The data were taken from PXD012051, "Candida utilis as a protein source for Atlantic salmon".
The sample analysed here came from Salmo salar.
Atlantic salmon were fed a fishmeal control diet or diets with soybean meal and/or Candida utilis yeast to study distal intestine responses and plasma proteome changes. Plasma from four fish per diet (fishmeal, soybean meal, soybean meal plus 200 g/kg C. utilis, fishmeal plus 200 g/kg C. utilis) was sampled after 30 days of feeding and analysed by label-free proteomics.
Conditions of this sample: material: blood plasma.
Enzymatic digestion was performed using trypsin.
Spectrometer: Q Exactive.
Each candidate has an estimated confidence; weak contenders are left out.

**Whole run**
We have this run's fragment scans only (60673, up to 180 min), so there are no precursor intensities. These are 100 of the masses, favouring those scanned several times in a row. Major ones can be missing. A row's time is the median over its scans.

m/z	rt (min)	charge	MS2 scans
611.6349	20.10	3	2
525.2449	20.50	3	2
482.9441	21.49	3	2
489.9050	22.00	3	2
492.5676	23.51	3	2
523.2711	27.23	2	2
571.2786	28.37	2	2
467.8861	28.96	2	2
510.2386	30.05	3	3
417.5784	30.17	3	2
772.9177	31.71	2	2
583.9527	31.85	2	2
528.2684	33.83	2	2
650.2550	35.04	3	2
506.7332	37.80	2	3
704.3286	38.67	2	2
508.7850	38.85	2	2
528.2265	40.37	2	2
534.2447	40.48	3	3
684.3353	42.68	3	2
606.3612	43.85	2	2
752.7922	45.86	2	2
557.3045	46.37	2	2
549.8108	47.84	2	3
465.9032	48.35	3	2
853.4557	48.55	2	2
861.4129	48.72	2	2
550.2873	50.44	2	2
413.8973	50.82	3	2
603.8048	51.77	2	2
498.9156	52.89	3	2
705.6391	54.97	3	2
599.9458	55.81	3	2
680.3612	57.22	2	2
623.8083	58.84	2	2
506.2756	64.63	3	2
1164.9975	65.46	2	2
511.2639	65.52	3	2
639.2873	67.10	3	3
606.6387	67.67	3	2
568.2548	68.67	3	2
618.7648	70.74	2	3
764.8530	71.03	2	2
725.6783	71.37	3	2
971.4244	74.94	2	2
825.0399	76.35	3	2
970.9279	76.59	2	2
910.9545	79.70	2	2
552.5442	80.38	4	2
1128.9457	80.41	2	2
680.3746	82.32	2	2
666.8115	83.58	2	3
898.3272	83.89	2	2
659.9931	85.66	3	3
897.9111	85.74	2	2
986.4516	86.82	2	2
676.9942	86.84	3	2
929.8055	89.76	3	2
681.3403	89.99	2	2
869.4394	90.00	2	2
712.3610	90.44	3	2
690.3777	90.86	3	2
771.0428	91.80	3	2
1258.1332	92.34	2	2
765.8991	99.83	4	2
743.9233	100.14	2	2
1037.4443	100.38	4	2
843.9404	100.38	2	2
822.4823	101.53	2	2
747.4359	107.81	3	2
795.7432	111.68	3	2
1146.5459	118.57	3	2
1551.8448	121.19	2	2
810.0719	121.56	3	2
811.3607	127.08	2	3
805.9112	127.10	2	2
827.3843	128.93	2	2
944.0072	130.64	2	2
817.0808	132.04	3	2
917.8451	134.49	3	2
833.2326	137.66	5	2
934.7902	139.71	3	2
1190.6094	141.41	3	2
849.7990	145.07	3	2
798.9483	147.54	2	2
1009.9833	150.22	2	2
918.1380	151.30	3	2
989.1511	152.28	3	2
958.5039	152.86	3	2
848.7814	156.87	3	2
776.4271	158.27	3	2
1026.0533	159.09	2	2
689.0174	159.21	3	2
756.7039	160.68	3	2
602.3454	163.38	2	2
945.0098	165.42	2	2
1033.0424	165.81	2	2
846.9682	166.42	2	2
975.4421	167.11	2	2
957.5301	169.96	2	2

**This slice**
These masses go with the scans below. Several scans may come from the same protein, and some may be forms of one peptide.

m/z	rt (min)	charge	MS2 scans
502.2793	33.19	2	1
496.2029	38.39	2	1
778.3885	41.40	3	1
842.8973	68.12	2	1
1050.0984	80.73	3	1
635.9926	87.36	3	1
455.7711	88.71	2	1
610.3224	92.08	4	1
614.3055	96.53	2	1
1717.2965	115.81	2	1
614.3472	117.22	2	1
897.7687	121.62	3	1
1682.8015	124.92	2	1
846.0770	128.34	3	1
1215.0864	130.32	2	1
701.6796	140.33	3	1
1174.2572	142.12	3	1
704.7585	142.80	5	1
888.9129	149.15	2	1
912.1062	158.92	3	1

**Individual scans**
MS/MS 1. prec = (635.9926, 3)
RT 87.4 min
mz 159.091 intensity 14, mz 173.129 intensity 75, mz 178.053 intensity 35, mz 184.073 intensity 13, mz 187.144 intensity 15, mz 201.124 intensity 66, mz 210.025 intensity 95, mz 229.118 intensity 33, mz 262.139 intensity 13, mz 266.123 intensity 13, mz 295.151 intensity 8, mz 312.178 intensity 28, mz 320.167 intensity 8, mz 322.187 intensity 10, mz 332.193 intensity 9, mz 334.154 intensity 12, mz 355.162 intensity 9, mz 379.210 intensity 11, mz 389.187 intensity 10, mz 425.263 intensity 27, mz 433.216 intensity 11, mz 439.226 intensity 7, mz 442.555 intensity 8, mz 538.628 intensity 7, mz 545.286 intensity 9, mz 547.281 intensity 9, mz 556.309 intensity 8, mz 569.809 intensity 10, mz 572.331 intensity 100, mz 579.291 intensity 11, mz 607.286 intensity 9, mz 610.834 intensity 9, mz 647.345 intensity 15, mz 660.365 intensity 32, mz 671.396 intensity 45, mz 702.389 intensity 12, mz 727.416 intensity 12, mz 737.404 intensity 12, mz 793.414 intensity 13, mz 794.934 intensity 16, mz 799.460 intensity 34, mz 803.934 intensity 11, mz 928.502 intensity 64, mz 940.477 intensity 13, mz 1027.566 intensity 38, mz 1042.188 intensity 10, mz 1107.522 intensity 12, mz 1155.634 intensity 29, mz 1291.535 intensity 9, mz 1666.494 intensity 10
Fragment annotation: 572.331 is y4, 928.502 is y7, 671.396 is y5, 1027.566 is y8, 799.460 is y6, 1155.634 is y9, 312.178 is y2, 425.263 is y3, 379.210 is IHQ internal, 569.809 is y9-NH3++, 322.187 is AIH internal, 295.151 is y2-NH3
Plausible peptides:
- DGQEAIHQVEQVFIHR [very strong]
Protein: coagulation factor Xa (f10, A0A1S3MXE9)

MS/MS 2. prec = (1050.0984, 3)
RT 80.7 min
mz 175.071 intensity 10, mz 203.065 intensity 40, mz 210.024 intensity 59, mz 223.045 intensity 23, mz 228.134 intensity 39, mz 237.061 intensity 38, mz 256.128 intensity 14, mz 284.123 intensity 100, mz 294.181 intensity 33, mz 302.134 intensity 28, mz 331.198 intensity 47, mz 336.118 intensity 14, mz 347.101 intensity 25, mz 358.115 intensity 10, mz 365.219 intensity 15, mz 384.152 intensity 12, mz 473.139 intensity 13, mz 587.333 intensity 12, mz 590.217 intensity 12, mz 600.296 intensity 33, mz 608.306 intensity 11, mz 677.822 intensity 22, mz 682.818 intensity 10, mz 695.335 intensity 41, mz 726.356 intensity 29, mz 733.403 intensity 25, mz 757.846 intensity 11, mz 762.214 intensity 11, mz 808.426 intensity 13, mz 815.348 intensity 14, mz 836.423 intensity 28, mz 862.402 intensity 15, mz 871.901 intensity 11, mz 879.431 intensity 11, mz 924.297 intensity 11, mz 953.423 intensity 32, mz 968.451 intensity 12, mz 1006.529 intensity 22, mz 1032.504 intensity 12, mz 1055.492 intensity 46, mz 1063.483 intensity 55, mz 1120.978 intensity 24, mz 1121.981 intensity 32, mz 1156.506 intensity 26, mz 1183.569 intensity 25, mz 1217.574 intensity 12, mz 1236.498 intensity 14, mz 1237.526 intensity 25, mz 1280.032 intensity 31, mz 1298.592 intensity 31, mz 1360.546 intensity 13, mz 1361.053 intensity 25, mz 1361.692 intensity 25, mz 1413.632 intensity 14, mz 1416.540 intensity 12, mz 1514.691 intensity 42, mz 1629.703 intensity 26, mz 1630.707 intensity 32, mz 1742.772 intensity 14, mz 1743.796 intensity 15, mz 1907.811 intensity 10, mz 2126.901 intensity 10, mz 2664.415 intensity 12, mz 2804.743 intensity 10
Fragment annotation: 284.123 is b3-H2O, 1063.483 is y18++, 1055.492 is y9, 1514.691 is y13, 695.335 is y6, 203.065 is b2, 228.134 is VQ internal, 294.181 is y2, 953.423 is y16++, 1630.707 is y14 isotope, 1280.032 is y22++, 1298.592 is y11, 302.134 is b3, 1629.703 is y14, 1156.506 is y20++, 347.101 is C(cam)AD internal, 1183.569 is y10, 1120.978 is y19++, 365.219 is y3, 1413.632 is y12, 1742.772 is y15, 815.348 is y14++, 336.118 is DGY internal, 1236.498 is y21++, 808.426 is y7, 590.217 is b5, 384.152 is GYY internal, 968.451 is y8, 608.306 is y5, 757.846 is y13++, 871.901 is y15++, 175.071 is a2
Plausible peptides:
- DSVQC(cam)SC(cam)ADGYYLDTDDKSC(cam)LSNEAFK [very strong]
Protein: coagulation factor Xa (f10, A0A1S3MXE9)

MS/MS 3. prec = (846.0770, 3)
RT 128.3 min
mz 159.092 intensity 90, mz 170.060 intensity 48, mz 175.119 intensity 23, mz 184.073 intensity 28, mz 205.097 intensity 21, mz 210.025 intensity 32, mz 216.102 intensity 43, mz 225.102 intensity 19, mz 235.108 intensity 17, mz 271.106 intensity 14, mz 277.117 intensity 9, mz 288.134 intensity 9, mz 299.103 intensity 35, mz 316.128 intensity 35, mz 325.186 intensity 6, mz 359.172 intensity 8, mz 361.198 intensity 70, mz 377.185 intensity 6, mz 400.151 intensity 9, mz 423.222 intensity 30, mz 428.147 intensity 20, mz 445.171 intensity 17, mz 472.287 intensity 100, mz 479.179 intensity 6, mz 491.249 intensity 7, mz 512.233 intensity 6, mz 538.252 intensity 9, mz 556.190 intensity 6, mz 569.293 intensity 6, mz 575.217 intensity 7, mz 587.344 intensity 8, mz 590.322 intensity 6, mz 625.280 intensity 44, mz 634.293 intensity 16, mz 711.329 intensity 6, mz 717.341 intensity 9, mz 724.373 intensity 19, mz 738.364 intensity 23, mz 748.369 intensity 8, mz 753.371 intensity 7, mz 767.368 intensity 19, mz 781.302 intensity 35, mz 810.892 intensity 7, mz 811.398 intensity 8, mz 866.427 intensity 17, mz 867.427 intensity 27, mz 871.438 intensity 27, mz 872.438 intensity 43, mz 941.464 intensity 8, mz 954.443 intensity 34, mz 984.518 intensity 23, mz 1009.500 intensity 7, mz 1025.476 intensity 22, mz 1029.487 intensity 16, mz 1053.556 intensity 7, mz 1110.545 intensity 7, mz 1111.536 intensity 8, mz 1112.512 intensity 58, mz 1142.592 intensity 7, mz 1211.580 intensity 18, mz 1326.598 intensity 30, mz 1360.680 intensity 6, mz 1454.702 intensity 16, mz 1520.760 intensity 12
Fragment annotation: 159.092 is immonium W, 1112.512 is y10, 625.280 is y5, 316.128 is b2, 954.443 is y8, 423.222 is y3, 1326.598 is y12, 867.427 is y7, 738.364 is y6, 1025.476 is y9, 1211.580 is y11, 445.171 is b3, 1454.702 is y13, 538.252 is y4, 288.134 is a2, 1110.545 is y19++, 479.179 is SDFE internal
Plausible peptides:
- WEEFFQTLKDVSASEISDFEK selected as M+1 [strong]
Protein: Protein LEG1 homolog (LOC106607754, A0A1S3S853)

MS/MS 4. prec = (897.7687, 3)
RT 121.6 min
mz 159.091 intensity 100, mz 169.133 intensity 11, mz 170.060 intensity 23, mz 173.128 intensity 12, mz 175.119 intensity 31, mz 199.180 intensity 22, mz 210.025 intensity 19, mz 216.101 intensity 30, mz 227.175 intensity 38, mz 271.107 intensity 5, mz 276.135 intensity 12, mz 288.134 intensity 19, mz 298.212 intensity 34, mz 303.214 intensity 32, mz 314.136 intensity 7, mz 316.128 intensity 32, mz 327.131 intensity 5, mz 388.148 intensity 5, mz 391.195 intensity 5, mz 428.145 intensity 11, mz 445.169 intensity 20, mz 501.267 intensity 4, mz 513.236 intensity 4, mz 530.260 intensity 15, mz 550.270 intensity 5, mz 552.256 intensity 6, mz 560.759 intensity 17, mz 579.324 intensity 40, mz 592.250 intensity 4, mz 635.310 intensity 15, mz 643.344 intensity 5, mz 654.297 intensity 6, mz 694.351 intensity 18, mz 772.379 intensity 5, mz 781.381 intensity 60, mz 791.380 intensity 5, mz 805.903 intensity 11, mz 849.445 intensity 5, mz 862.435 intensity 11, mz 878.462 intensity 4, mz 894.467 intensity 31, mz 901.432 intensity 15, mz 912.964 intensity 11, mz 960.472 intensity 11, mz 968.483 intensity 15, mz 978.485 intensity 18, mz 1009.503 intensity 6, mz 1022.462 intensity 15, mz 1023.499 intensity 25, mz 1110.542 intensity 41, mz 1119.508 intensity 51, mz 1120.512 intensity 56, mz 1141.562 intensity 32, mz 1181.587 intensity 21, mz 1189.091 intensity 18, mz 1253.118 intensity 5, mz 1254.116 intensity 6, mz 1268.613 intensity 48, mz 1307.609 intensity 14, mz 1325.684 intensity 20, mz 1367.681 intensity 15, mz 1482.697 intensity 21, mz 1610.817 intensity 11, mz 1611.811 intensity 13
Fragment annotation: 159.091 is immonium W, 781.381 is y6, 1268.613 is y11, 1110.542 is y9, 579.324 is y4, 303.214 is y2, 316.128 is b2, 175.119 is y1, 894.467 is y7, 1023.499 is y8, 1181.587 is y10, 1482.697 is y13, 445.169 is b3, 288.134 is a2, 694.351 is y5, 968.483 is y17-NH3++, 1367.681 is y12, 1307.609 is b10-NH3, 1611.811 is y14 isotope, 276.135 is FQ internal, 805.903 is y14++, 1610.817 is y14, 912.964 is y16++, 862.435 is y15++, 654.297 is b10-NH3++, 391.195 is y6++, 1253.118 is y21++, 791.380 is b13++
Plausible peptides:
- WEEFFQTLKDVSASEISDFEKR [very strong]
Protein: Protein LEG1 homolog (LOC106607754, A0A1S3S853)

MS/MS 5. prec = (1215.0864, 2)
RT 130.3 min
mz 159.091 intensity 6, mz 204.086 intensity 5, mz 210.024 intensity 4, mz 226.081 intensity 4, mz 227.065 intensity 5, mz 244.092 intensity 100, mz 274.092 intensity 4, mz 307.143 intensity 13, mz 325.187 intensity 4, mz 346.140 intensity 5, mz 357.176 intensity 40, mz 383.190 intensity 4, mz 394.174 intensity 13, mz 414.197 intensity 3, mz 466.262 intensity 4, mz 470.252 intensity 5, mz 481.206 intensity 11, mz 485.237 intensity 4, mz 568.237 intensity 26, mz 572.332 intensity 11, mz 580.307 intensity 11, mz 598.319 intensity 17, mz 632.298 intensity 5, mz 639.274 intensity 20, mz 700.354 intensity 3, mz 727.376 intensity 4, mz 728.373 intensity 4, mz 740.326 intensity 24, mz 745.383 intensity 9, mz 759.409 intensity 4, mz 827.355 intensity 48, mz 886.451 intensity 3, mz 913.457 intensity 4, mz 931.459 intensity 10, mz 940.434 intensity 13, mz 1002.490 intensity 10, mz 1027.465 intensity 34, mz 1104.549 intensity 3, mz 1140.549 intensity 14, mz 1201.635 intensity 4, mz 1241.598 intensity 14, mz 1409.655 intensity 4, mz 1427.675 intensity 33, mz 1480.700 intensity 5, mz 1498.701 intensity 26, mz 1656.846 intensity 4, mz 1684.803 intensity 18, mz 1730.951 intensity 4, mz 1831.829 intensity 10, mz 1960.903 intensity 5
Fragment annotation: 244.092 is b2, 827.355 is y8, 357.176 is b3, 1027.465 is y10, 1427.675 is y14, 1498.701 is y15, 568.237 is y5, 740.326 is y7, 639.274 is y6, 1684.803 is y16, 598.319 is b6, 1140.549 is y11, 1241.598 is y12, 940.434 is y9, 394.174 is y3, 307.143 is y2, 481.206 is y4, 580.307 is b6-H2O, 1002.490 is b9, 931.459 is b8, 1831.829 is y17, 745.383 is b7, 159.091 is immonium W, 227.065 is b2-NH3, 470.252 is b4, 1480.700 is y15-H2O, 226.081 is b2-H2O, 913.457 is b8-H2O, 727.376 is b7-H2O, 1409.655 is y14-H2O
Plausible peptides:
- DQILGAFWAGETLSLSTASSSC(cam)K [very strong]
Protein: Protein LEG1 homolog (LOC106607754, A0A1S3S853)

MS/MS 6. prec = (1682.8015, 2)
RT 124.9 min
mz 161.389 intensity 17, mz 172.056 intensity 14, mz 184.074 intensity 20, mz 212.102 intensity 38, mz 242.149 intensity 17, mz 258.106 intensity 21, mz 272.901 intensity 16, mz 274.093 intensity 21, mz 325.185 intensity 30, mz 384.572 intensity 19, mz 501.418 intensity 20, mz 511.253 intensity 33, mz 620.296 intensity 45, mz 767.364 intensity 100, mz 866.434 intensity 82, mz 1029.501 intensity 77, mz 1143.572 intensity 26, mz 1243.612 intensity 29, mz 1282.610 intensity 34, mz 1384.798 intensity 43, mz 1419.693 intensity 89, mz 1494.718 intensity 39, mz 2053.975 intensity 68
Fragment annotation: 767.364 is y6, 866.434 is y7, 1029.501 is y8, 2053.975 is y17, 620.296 is y5, 1494.718 is y12, 212.102 is PN internal, 1282.610 is y22++, 511.253 is PNIAD internal, 325.185 is PNI internal, 1243.612 is y10, 258.106 is QE internal, 242.149 is LQ internal
Plausible peptides:
- VLQEGDSAPNIADLSTEENHTLYVFGWMAR selected as M+1 [strong]
Protein: Protein LEG1 homolog (LOC106607754, A0A1S3S853)

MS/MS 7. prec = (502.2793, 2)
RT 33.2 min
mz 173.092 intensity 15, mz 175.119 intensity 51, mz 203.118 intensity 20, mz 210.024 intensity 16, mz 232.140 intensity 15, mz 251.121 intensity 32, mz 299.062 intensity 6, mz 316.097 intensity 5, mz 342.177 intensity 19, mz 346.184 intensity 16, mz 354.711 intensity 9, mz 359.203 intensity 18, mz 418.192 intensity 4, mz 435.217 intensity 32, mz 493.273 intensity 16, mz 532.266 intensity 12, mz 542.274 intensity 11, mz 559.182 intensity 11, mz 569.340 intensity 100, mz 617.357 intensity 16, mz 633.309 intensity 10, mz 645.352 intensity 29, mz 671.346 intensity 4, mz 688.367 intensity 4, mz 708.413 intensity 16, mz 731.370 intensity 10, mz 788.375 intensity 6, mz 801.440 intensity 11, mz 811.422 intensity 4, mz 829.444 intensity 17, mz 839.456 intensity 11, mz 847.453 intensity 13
Fragment annotation: 569.340 is y5, 175.119 is y1, 251.121 is a2, 435.217 is b3, 645.352 is b5, 342.177 is y3-NH3, 359.203 is y3, 829.444 is b7, 708.413 is y6-NH3, 617.357 is a5, 493.273 is p-H2O++, 532.266 is b4, 839.456 is y7-NH3, 801.440 is a7, 354.711 is y6-NH3++, 811.422 is b7-H2O, 418.192 is b3-NH3
Plausible peptides:
- FMRPLPSR [strong]
Protein: Protein LEG1 homolog (LOC106607754, A0A1S3S853)

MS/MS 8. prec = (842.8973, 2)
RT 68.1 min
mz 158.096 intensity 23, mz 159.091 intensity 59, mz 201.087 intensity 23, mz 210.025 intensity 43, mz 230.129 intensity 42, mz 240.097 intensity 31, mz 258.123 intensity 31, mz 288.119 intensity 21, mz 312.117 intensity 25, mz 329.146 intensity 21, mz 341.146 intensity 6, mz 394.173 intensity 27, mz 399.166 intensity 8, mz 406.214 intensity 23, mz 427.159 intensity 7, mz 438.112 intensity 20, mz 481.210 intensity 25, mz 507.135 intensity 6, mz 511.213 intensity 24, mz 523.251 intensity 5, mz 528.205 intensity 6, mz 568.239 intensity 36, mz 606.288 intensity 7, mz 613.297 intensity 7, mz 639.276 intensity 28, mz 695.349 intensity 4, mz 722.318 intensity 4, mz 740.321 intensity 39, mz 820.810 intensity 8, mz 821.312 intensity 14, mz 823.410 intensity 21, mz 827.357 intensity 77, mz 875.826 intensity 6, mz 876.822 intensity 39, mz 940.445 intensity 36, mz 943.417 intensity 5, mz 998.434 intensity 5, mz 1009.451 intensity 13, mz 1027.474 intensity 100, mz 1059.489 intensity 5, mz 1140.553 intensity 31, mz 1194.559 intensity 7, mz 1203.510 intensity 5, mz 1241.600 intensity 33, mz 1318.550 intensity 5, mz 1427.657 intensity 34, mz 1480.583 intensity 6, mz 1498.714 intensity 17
Compared with scan 5, the neutral mass is about 744.38 Da lighter. Recurring here: scan 5's y7, y8, y9, y10, y11, y12, y14 and y15.
Fragment annotation: 1027.474 is y10, 827.357 is y8, 159.091 is immonium W, 230.129 is a2, 740.321 is y7, 568.239 is y5, 940.445 is y9, 1427.657 is y14, 1241.600 is y12, 258.123 is b2, 1140.553 is y11, 639.276 is y6, 394.173 is y3, 481.210 is y4, 288.119 is GET internal, 1498.714 is y15, 1009.451 is y10-H2O, 722.318 is y7-H2O
Plausible peptides:
- WAGETLSLSTASSSC(cam)K [very strong]
Protein: Protein LEG1 homolog (LOC106607754, A0A1S3S853)

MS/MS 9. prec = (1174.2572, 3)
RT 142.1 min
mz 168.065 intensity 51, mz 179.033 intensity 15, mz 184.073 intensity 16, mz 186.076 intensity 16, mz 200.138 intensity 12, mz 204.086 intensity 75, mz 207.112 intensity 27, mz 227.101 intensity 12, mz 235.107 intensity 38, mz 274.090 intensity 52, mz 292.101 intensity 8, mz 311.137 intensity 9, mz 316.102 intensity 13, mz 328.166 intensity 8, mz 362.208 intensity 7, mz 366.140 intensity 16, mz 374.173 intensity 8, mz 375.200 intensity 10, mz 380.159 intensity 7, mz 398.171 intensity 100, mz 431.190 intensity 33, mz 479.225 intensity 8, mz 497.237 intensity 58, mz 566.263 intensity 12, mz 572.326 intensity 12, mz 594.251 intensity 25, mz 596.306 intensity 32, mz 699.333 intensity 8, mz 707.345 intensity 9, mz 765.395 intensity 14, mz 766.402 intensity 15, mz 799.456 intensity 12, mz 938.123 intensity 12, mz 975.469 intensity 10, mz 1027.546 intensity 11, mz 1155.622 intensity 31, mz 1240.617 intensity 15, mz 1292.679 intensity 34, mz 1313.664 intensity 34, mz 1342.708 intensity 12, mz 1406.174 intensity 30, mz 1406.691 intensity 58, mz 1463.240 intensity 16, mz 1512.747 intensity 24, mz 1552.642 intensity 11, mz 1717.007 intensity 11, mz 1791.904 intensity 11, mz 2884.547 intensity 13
Against scan 1, the neutral mass is about 1614.79 Da heavier. The peaks in common include that scan's y4, y6 and y9.
Fragment annotation: 398.171 is b3, 497.237 is b4, 1406.691 is y24++, 235.107 is b2, 1292.679 is y10, 596.306 is b5, 1155.622 is y9, 207.112 is a2, 1512.747 is y26++, 766.402 is b7, 572.326 is y4, 799.456 is y6, 1791.904 is y15, 375.200 is QVF internal, 311.137 is FY internal, 479.225 is b4-H2O, 380.159 is b3-H2O, 362.208 is YVV internal
Plausible peptides:
- SFYVVLGEFDTEVKDGQ(deam)EAIHQVEQVFIHR [moderate]
Protein: coagulation factor Xa (f10, A0A1S3MXE9), if the peptide is right

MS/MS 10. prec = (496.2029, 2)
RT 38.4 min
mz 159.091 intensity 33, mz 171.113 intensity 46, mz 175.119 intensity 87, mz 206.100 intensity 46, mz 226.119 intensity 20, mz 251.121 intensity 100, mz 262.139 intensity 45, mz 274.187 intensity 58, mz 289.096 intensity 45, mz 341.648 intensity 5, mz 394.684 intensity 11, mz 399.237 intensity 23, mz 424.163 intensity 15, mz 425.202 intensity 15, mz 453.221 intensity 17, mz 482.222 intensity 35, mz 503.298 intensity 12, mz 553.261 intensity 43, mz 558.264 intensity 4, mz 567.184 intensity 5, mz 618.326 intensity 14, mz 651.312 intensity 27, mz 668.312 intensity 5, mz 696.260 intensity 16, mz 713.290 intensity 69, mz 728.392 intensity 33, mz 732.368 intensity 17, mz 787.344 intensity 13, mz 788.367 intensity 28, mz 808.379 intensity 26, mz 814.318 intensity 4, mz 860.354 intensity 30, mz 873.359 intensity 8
Fragment annotation: 251.121 is a2, 713.290 is y6, 262.139 is y2, 289.096 is C(cam)AG internal, 553.261 is y5, 482.222 is y4, 860.354 is y7, 696.260 is y6-NH3, 425.202 is y3
Plausible peptides:
- MFC(cam)AGYDK [very strong]
Protein: coagulation factor Xa (f10, A0A1S3MXE9)

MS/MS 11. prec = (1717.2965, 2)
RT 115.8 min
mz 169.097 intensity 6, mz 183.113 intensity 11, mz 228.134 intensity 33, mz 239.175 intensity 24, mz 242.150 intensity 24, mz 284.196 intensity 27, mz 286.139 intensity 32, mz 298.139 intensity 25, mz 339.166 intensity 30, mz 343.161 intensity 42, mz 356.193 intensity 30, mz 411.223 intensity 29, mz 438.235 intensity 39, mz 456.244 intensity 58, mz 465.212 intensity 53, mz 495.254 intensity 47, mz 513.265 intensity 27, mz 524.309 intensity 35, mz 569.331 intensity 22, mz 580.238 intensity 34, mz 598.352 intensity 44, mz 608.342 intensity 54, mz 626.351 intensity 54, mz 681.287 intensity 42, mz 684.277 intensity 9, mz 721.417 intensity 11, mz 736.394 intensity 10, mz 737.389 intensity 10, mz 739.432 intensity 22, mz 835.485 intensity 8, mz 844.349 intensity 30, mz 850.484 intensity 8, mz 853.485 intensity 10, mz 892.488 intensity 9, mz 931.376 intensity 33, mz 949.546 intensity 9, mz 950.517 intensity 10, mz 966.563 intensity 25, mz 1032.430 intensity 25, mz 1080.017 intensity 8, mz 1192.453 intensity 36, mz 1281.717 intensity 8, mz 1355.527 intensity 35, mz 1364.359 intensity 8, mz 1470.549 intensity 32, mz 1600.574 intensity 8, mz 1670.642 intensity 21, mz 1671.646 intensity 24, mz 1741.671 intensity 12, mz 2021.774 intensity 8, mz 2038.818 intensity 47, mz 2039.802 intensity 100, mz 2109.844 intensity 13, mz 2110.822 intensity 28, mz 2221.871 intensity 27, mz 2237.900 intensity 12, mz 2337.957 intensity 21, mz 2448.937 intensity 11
Fragment annotation: 456.244 is b5, 608.342 is b7-H2O, 626.351 is b7, 465.212 is y4, 2038.818 is y18, 495.254 is b6-H2O, 598.352 is a7, 343.161 is IGDG internal, 681.287 is y6, 438.235 is b5-H2O, 1192.453 is y10, 1355.527 is y11, 580.238 is y5, 931.376 is y8, 228.134 is QV internal, 286.139 is IGD internal, 1470.549 is y12, 356.193 is QVQ internal, 844.349 is y7, 284.196 is b3, 513.265 is b6, 966.563 is b10, 298.139 is PAE internal, 1032.430 is y9, 242.150 is IQ internal, 1671.646 is y14 isotope, 739.432 is b8, 1670.642 is y14, 2109.844 is y19, 1741.671 is y15, 2237.900 is y20, 721.417 is b8-H2O, 949.546 is b10-NH3, 2021.774 is y18-NH3, 169.097 is AP internal
Plausible peptides:
- GLIGDGLIQVQVQAPAEAAEDYC(cam)TSYTDC(cam)SAK selected as M+3 [strong]
Protein: Protein LEG1 homolog (LOC106607754, A0A1S3S853)

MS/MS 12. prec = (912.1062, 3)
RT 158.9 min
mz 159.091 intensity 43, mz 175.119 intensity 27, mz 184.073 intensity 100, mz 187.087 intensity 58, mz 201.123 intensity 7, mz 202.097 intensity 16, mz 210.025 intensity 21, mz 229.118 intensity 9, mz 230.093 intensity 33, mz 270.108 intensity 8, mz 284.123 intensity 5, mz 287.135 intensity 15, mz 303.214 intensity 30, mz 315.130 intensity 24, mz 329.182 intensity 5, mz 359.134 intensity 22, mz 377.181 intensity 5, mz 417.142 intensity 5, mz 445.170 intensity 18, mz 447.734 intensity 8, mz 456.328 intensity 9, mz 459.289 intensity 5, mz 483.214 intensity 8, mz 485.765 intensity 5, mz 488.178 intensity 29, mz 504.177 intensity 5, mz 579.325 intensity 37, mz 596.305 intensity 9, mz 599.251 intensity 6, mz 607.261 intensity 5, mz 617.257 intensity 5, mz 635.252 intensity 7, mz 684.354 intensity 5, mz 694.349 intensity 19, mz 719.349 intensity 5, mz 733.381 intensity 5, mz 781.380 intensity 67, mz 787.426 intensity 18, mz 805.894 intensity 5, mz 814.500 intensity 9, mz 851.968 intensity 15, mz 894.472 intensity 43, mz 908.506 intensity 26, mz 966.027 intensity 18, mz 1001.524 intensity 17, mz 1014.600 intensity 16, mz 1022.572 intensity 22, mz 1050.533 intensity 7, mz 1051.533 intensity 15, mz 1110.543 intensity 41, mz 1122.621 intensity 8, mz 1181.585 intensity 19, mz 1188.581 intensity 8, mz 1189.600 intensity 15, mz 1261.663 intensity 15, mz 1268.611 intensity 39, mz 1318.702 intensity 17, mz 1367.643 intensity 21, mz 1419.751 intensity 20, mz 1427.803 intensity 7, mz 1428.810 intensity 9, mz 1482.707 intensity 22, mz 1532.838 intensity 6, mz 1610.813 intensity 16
Compared with scan 4, this peptide measures about 43.01 Da heavier. The peaks in common include that scan's y6, y7, y9, y10, y11, y13, y14 and y14++. Shifted by that mass: that scan's b2 to 359.134, b3 to 488.178.
Fragment annotation: 781.380 is y6, 894.472 is y7, 159.091 is immonium W, 1110.543 is y9, 1268.611 is y11, 579.325 is y4, 230.093 is b1, 303.214 is y2, 488.178 is b3, 175.119 is y1, 359.134 is b2, 1482.707 is y13, 1367.643 is b10, 1181.585 is y10, 694.349 is y5, 202.097 is a1, 1610.813 is y14, 1188.581 is y20++, 447.734 is y7++, 1050.533 is y18++, 635.252 is b4, 201.123 is IS internal, 805.894 is y14++, 684.354 is y12++, 377.181 is FQT internal
Plausible peptides:
- (carb)-WEEFFQTLKDVSASEISDFEKR [strong]
Protein: Protein LEG1 homolog (LOC106607754, A0A1S3S853)

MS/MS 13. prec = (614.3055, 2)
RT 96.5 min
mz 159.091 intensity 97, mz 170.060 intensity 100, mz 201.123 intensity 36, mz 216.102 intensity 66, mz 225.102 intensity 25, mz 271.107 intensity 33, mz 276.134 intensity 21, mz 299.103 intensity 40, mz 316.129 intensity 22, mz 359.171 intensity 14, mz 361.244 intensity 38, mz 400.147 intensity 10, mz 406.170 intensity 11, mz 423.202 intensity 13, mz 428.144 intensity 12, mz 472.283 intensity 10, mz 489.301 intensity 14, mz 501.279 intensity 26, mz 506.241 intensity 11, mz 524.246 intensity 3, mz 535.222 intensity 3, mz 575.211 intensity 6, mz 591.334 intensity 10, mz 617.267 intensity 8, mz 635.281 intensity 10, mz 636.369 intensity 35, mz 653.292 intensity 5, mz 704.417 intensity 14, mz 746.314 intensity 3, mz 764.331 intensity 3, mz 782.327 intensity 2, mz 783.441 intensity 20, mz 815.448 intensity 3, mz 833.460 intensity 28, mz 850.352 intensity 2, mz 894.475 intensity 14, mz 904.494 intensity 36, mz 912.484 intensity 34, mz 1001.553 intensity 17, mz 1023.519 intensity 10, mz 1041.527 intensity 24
Fragment annotation: 159.091 is immonium W, 361.244 is y3, 636.369 is y5, 912.484 is y7, 1041.527 is y8, 316.129 is b2, 783.441 is y6, 489.301 is y4, 894.475 is y7-H2O, 423.202 is FFQ internal, 472.283 is y4-NH3, 1023.519 is y8-H2O, 524.246 is FFQT internal, 850.352 is b6-NH3
Plausible peptides:
- WEEFFQTLK [very strong]
Protein: Protein LEG1 homolog (LOC106607754, A0A1S3S853)

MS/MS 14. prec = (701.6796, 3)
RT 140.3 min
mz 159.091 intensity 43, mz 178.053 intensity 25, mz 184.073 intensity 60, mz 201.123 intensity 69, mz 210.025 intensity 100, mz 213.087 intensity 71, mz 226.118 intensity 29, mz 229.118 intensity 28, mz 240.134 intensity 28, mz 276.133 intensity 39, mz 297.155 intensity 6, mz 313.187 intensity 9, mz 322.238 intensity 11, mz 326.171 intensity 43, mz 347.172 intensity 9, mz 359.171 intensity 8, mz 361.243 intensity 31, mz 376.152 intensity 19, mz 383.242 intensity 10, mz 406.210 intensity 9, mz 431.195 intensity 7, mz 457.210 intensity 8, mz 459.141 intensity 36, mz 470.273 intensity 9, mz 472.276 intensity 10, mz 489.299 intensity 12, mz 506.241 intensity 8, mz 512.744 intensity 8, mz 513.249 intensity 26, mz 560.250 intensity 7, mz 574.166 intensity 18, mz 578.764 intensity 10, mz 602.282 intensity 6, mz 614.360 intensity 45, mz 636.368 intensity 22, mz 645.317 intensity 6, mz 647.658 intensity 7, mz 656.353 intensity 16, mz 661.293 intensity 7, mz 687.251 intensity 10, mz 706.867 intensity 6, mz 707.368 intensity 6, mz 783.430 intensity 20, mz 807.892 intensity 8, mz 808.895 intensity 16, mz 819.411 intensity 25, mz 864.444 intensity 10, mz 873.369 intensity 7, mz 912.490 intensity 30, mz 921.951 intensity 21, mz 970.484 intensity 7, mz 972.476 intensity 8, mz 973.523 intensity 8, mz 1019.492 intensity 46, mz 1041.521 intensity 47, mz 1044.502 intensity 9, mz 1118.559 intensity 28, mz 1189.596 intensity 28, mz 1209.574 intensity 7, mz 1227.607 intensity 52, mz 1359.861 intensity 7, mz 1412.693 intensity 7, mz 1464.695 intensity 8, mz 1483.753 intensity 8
Against scan 13, the neutral mass is about 875.42 Da heavier. Shared peaks include scan 13's y3, y4, y5, y6, y7 and y8.
Fragment annotation: 1227.607 is y9, 1041.521 is y8, 326.171 is PDL internal, 159.091 is immonium W, 361.243 is y3, 912.490 is y7, 636.368 is y5, 921.951 is y14++, 783.430 is y6, 376.152 is b3, 489.299 is y4, 472.276 is y4-NH3, 864.444 is y13++, 1044.502 is b8-H2O, 1483.753 is y11, 807.892 is y12++, 457.210 is PDLM internal, 512.744 is y8-NH3++, 431.195 is DLMA internal, 1412.693 is y10, 1209.574 is y9-H2O, 970.484 is y15++, 707.368 is y10++ isotope, 706.867 is y10++
Plausible peptides:
- YPDLMAK(cam)WEEFFQTLK [moderate]
Protein: Protein LEG1 homolog (LOC106607754, A0A1S3S853), if the peptide is right

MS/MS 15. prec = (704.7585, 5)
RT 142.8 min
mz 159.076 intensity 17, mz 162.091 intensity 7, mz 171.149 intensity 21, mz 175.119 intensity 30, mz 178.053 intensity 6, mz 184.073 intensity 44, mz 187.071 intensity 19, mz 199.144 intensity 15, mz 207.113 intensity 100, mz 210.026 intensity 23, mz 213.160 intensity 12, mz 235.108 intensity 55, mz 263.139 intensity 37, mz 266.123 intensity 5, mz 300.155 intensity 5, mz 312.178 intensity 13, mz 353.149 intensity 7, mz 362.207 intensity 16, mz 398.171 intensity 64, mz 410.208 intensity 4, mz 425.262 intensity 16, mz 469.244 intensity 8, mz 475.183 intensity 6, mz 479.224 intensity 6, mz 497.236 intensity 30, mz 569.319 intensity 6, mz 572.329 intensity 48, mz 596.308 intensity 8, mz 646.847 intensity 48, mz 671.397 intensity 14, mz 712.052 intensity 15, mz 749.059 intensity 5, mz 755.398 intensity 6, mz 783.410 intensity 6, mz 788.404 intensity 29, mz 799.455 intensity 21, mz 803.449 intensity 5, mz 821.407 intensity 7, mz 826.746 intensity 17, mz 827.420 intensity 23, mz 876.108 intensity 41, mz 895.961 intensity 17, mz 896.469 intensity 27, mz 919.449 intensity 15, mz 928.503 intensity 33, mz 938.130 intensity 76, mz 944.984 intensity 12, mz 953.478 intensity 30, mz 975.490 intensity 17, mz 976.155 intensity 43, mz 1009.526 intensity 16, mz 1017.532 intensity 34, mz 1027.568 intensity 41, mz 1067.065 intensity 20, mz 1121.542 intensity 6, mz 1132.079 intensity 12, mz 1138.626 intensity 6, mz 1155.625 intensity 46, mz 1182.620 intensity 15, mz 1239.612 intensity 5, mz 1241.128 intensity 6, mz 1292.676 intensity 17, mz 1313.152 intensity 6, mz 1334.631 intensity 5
Relative to scan 1, the neutral mass is about 1613.80 Da heavier. Shared peaks include scan 1's y2, y3, y4, y5, y6, y7, y8 and y9.
Fragment annotation: 207.113 is a2, 398.171 is b3, 235.108 is b2, 646.847 is y10++, 572.329 is y4, 1155.625 is y9, 1027.568 is y8, 263.139 is YV internal, 1017.532 is y17++, 928.503 is y7, 175.119 is y1, 953.478 is y16++, 497.236 is b4, 788.404 is y20+++, 896.469 is y15++ isotope, 171.149 is VV-CO internal, 799.455 is y6, 1067.065 is y18++, 187.071 is GE internal, 1292.676 is y10, 975.490 is y25+++, 826.746 is y21+++, 159.076 is GE-CO internal, 895.961 is y15++, 425.262 is y3, 362.207 is YVV internal, 199.144 is VV internal, 671.397 is y5, 312.178 is y2, 213.160 is VL internal, 469.244 is a4, 596.308 is b5, 1313.152 is y22++, 569.319 is y9-H2O++, 479.224 is b4-H2O, 1239.612 is y21++, 266.123 is HQ internal, 300.155 is LGE internal, 410.208 is FYV internal
Plausible peptides:
- SFYVVLGEFDTEVKDGQEAIHQVEQVFIHR [very strong]
Protein: coagulation factor Xa (f10, A0A1S3MXE9)

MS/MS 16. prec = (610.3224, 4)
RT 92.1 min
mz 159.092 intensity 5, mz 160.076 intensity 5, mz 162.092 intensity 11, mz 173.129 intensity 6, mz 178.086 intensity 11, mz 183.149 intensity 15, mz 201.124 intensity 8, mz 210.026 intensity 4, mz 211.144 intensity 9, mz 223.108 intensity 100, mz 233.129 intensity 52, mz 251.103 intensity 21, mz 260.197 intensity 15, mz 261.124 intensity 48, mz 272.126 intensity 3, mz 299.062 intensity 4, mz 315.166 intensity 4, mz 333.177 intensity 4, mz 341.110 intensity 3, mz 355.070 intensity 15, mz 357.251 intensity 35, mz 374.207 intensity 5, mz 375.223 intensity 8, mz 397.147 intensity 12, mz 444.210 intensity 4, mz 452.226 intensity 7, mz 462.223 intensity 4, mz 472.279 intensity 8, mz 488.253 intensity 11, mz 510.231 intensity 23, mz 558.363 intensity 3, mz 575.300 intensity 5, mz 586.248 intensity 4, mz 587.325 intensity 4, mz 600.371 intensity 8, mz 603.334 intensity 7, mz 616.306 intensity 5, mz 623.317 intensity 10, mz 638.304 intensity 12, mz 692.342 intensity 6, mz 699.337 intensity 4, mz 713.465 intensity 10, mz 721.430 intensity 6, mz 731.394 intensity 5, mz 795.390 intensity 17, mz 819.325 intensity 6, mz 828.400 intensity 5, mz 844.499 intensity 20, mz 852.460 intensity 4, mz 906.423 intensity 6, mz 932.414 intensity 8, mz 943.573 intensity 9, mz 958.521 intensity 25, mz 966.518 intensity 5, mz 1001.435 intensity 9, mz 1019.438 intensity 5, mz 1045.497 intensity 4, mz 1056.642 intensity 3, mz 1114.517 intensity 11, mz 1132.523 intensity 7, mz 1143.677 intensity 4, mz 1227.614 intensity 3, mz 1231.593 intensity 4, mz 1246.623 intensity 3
Fragment annotation: 223.108 is a2, 357.251 is y3, 251.103 is b2, 844.499 is y7, 260.197 is y2, 488.253 is MLKD internal, 713.465 is y6, 943.573 is y8, 472.279 is y4, 600.371 is y5, 1143.677 is y10, 1056.642 is y9
Plausible peptides:
- SYISTTYHNDISLVMLKDPIK [very strong]
Protein: coagulation factor Xa (f10, A0A1S3MXE9)

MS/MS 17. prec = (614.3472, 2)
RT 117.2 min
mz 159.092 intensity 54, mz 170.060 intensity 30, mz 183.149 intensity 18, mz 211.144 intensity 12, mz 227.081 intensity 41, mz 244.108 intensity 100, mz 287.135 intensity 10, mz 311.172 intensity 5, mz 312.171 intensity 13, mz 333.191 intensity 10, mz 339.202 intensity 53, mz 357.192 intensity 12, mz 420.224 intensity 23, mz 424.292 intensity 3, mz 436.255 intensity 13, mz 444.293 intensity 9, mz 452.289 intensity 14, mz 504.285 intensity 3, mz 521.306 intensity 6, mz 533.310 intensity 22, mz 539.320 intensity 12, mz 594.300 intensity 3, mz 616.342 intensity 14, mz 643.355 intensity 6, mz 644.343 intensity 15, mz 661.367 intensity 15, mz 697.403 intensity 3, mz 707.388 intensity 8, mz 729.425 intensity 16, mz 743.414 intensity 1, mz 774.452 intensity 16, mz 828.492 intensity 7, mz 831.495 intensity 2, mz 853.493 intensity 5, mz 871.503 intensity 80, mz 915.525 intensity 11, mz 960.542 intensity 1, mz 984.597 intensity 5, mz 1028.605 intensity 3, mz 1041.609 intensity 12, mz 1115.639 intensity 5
Fragment annotation: 244.108 is b2, 871.503 is y7, 159.092 is immonium W, 339.202 is PLQ internal, 420.224 is y3, 533.310 is y4, 183.149 is LP-CO internal, 774.452 is y6, 661.367 is y5, 644.343 is y5-NH3, 452.289 is LPLQ internal, 436.255 is y7++, 211.144 is LP internal, 539.320 is PLQLS internal, 1041.609 is y9, 357.192 is b3, 333.191 is y2, 643.355 is y5-H2O, 521.306 is y9++, 853.493 is y7-H2O
Plausible peptides:
- WGLPLQLSWK [very strong]
Protein: Protein LEG1 homolog (LOC106607754, A0A1S3S853)

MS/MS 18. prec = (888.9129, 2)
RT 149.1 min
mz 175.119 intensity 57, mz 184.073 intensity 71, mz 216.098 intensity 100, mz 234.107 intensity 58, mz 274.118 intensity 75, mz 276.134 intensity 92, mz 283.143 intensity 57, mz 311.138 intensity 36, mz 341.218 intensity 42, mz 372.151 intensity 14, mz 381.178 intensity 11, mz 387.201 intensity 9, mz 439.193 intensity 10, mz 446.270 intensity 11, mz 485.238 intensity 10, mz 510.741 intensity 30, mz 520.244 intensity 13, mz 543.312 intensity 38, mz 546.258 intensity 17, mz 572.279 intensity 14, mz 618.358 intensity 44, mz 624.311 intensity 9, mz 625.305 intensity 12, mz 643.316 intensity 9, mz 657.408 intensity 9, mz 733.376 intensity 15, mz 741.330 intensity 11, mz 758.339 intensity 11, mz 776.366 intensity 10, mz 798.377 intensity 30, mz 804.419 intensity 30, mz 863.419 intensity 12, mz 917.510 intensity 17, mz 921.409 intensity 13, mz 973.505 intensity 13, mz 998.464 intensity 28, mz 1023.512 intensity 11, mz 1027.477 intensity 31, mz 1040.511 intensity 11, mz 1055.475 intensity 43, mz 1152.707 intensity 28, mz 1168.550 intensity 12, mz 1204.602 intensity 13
Fragment annotation: 216.098 is y2-H2O, 274.118 is b2, 234.107 is y2, 572.279 is b5, 372.151 is NAAD internal, 921.409 is b8, 625.305 is b6-H2O, 381.178 is y3, 741.330 is b7-NH3, 758.339 is b7, 439.193 is YFQ internal, 643.316 is b6, 387.201 is b3
Plausible peptides:
- SWLNAADYVAAAYFQS [very strong]
Protein: Protein LEG1 homolog (LOC106607754, A0A1S3S853)

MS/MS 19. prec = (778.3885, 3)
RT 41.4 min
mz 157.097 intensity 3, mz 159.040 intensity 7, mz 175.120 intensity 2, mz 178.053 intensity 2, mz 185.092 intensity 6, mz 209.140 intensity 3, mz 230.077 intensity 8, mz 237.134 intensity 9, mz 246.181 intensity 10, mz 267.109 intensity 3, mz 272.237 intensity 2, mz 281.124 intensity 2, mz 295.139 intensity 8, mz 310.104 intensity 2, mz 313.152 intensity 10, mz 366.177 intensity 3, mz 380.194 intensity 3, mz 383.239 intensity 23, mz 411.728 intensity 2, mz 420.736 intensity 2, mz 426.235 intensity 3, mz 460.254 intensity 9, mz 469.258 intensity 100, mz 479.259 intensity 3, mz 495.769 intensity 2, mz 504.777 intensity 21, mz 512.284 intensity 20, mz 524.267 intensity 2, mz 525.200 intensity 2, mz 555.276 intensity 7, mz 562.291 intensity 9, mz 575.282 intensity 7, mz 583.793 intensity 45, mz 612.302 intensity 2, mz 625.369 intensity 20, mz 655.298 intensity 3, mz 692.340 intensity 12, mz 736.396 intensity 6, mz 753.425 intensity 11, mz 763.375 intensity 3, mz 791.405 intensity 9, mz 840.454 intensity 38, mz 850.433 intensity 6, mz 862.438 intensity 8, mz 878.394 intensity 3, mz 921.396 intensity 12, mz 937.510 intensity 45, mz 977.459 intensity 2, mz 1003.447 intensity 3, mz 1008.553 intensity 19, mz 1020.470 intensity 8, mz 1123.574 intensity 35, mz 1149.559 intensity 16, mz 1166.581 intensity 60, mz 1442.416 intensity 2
Fragment annotation: nothing assigned
Plausible peptides: no reliable match

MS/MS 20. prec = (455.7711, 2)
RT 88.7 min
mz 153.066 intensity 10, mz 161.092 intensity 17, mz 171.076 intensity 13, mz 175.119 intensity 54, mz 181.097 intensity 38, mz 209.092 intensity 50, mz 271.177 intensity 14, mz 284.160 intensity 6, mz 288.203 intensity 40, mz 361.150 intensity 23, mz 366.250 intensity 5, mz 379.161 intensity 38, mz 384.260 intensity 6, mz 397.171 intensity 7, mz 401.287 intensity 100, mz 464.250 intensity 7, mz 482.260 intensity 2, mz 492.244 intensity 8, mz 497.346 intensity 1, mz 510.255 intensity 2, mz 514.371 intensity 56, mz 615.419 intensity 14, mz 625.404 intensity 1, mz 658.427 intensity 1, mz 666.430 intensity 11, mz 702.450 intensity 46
Fragment annotation: 401.287 is y3, 514.371 is y4, 175.119 is y1, 209.092 is b2, 702.450 is y6, 288.203 is y2, 181.097 is a2, 379.161 is b4-H2O, 271.177 is y2-NH3, 615.419 is y5, 492.244 is b5-H2O, 397.171 is b4, 384.260 is y3-NH3, 510.255 is b5, 482.260 is a5, 497.346 is y4-NH3
Plausible peptides:
- (pyro)-QPSTILLR [very strong]
Protein: coagulation factor Xa (f10, A0A1S3MXE9)

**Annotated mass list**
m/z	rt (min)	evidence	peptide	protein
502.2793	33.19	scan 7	FMRPLPSR	Protein LEG1 homolog (A0A1S3S853)
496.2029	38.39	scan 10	MFC(cam)AGYDK	f10
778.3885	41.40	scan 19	not assigned	-
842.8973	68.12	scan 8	WAGETLSLSTASSSC(cam)K	Protein LEG1 homolog (A0A1S3S853)
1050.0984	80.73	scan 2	DSVQC(cam)SC(cam)ADGYYLDTDDKSC(cam)LSNEAFK	f10
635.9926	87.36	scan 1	DGQEAIHQVEQVFIHR	f10
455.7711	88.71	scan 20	(pyro)-QPSTILLR	f10
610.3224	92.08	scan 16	SYISTTYHNDISLVMLKDPIK	f10
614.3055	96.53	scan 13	WEEFFQTLK	Protein LEG1 homolog (A0A1S3S853)
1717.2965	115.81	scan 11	GLIGDGLIQVQVQAPAEAAEDYC(cam)TSYTDC(cam)SAK selected as M+3	Protein LEG1 homolog (A0A1S3S853)
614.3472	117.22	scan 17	WGLPLQLSWK	Protein LEG1 homolog (A0A1S3S853)
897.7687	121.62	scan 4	WEEFFQTLKDVSASEISDFEKR	Protein LEG1 homolog (A0A1S3S853)
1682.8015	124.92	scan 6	VLQEGDSAPNIADLSTEENHTLYVFGWMAR selected as M+1	Protein LEG1 homolog (A0A1S3S853)
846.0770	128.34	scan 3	WEEFFQTLKDVSASEISDFEK selected as M+1	Protein LEG1 homolog (A0A1S3S853)
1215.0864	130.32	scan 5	DQILGAFWAGETLSLSTASSSC(cam)K	Protein LEG1 homolog (A0A1S3S853)
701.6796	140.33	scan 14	YPDLMAK(cam)WEEFFQTLK (uncertain)	Protein LEG1 homolog (A0A1S3S853), if the peptide is right
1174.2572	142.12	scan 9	SFYVVLGEFDTEVKDGQ(deam)EAIHQVEQVFIHR (uncertain)	f10, if the peptide is right
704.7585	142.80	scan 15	SFYVVLGEFDTEVKDGQEAIHQVEQVFIHR	f10
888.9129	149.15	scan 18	SWLNAADYVAAAYFQS	Protein LEG1 homolog (A0A1S3S853)
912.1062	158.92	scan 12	(carb)-WEEFFQTLKDVSASEISDFEKR	Protein LEG1 homolog (A0A1S3S853)

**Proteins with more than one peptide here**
- Scans 1, 2, 10, 15, 16 and 20: 6 peptides of coagulation factor Xa (f10, A0A1S3MXE9). These scans cover residues 142-168, 285-335, 374-381 and 404-411 of its 493 residues. Scan 9 may belong here too.
- Scans 3, 4, 5, 6, 7, 8, 11, 12, 13, 17 and 18: 10 peptides of Protein LEG1 homolog (LOC106607754, A0A1S3S853). These scans cover residues 86-95, 144-175, 183-227, 243-258 and 266-303 of its 363 residues. Scan 14 may belong here too.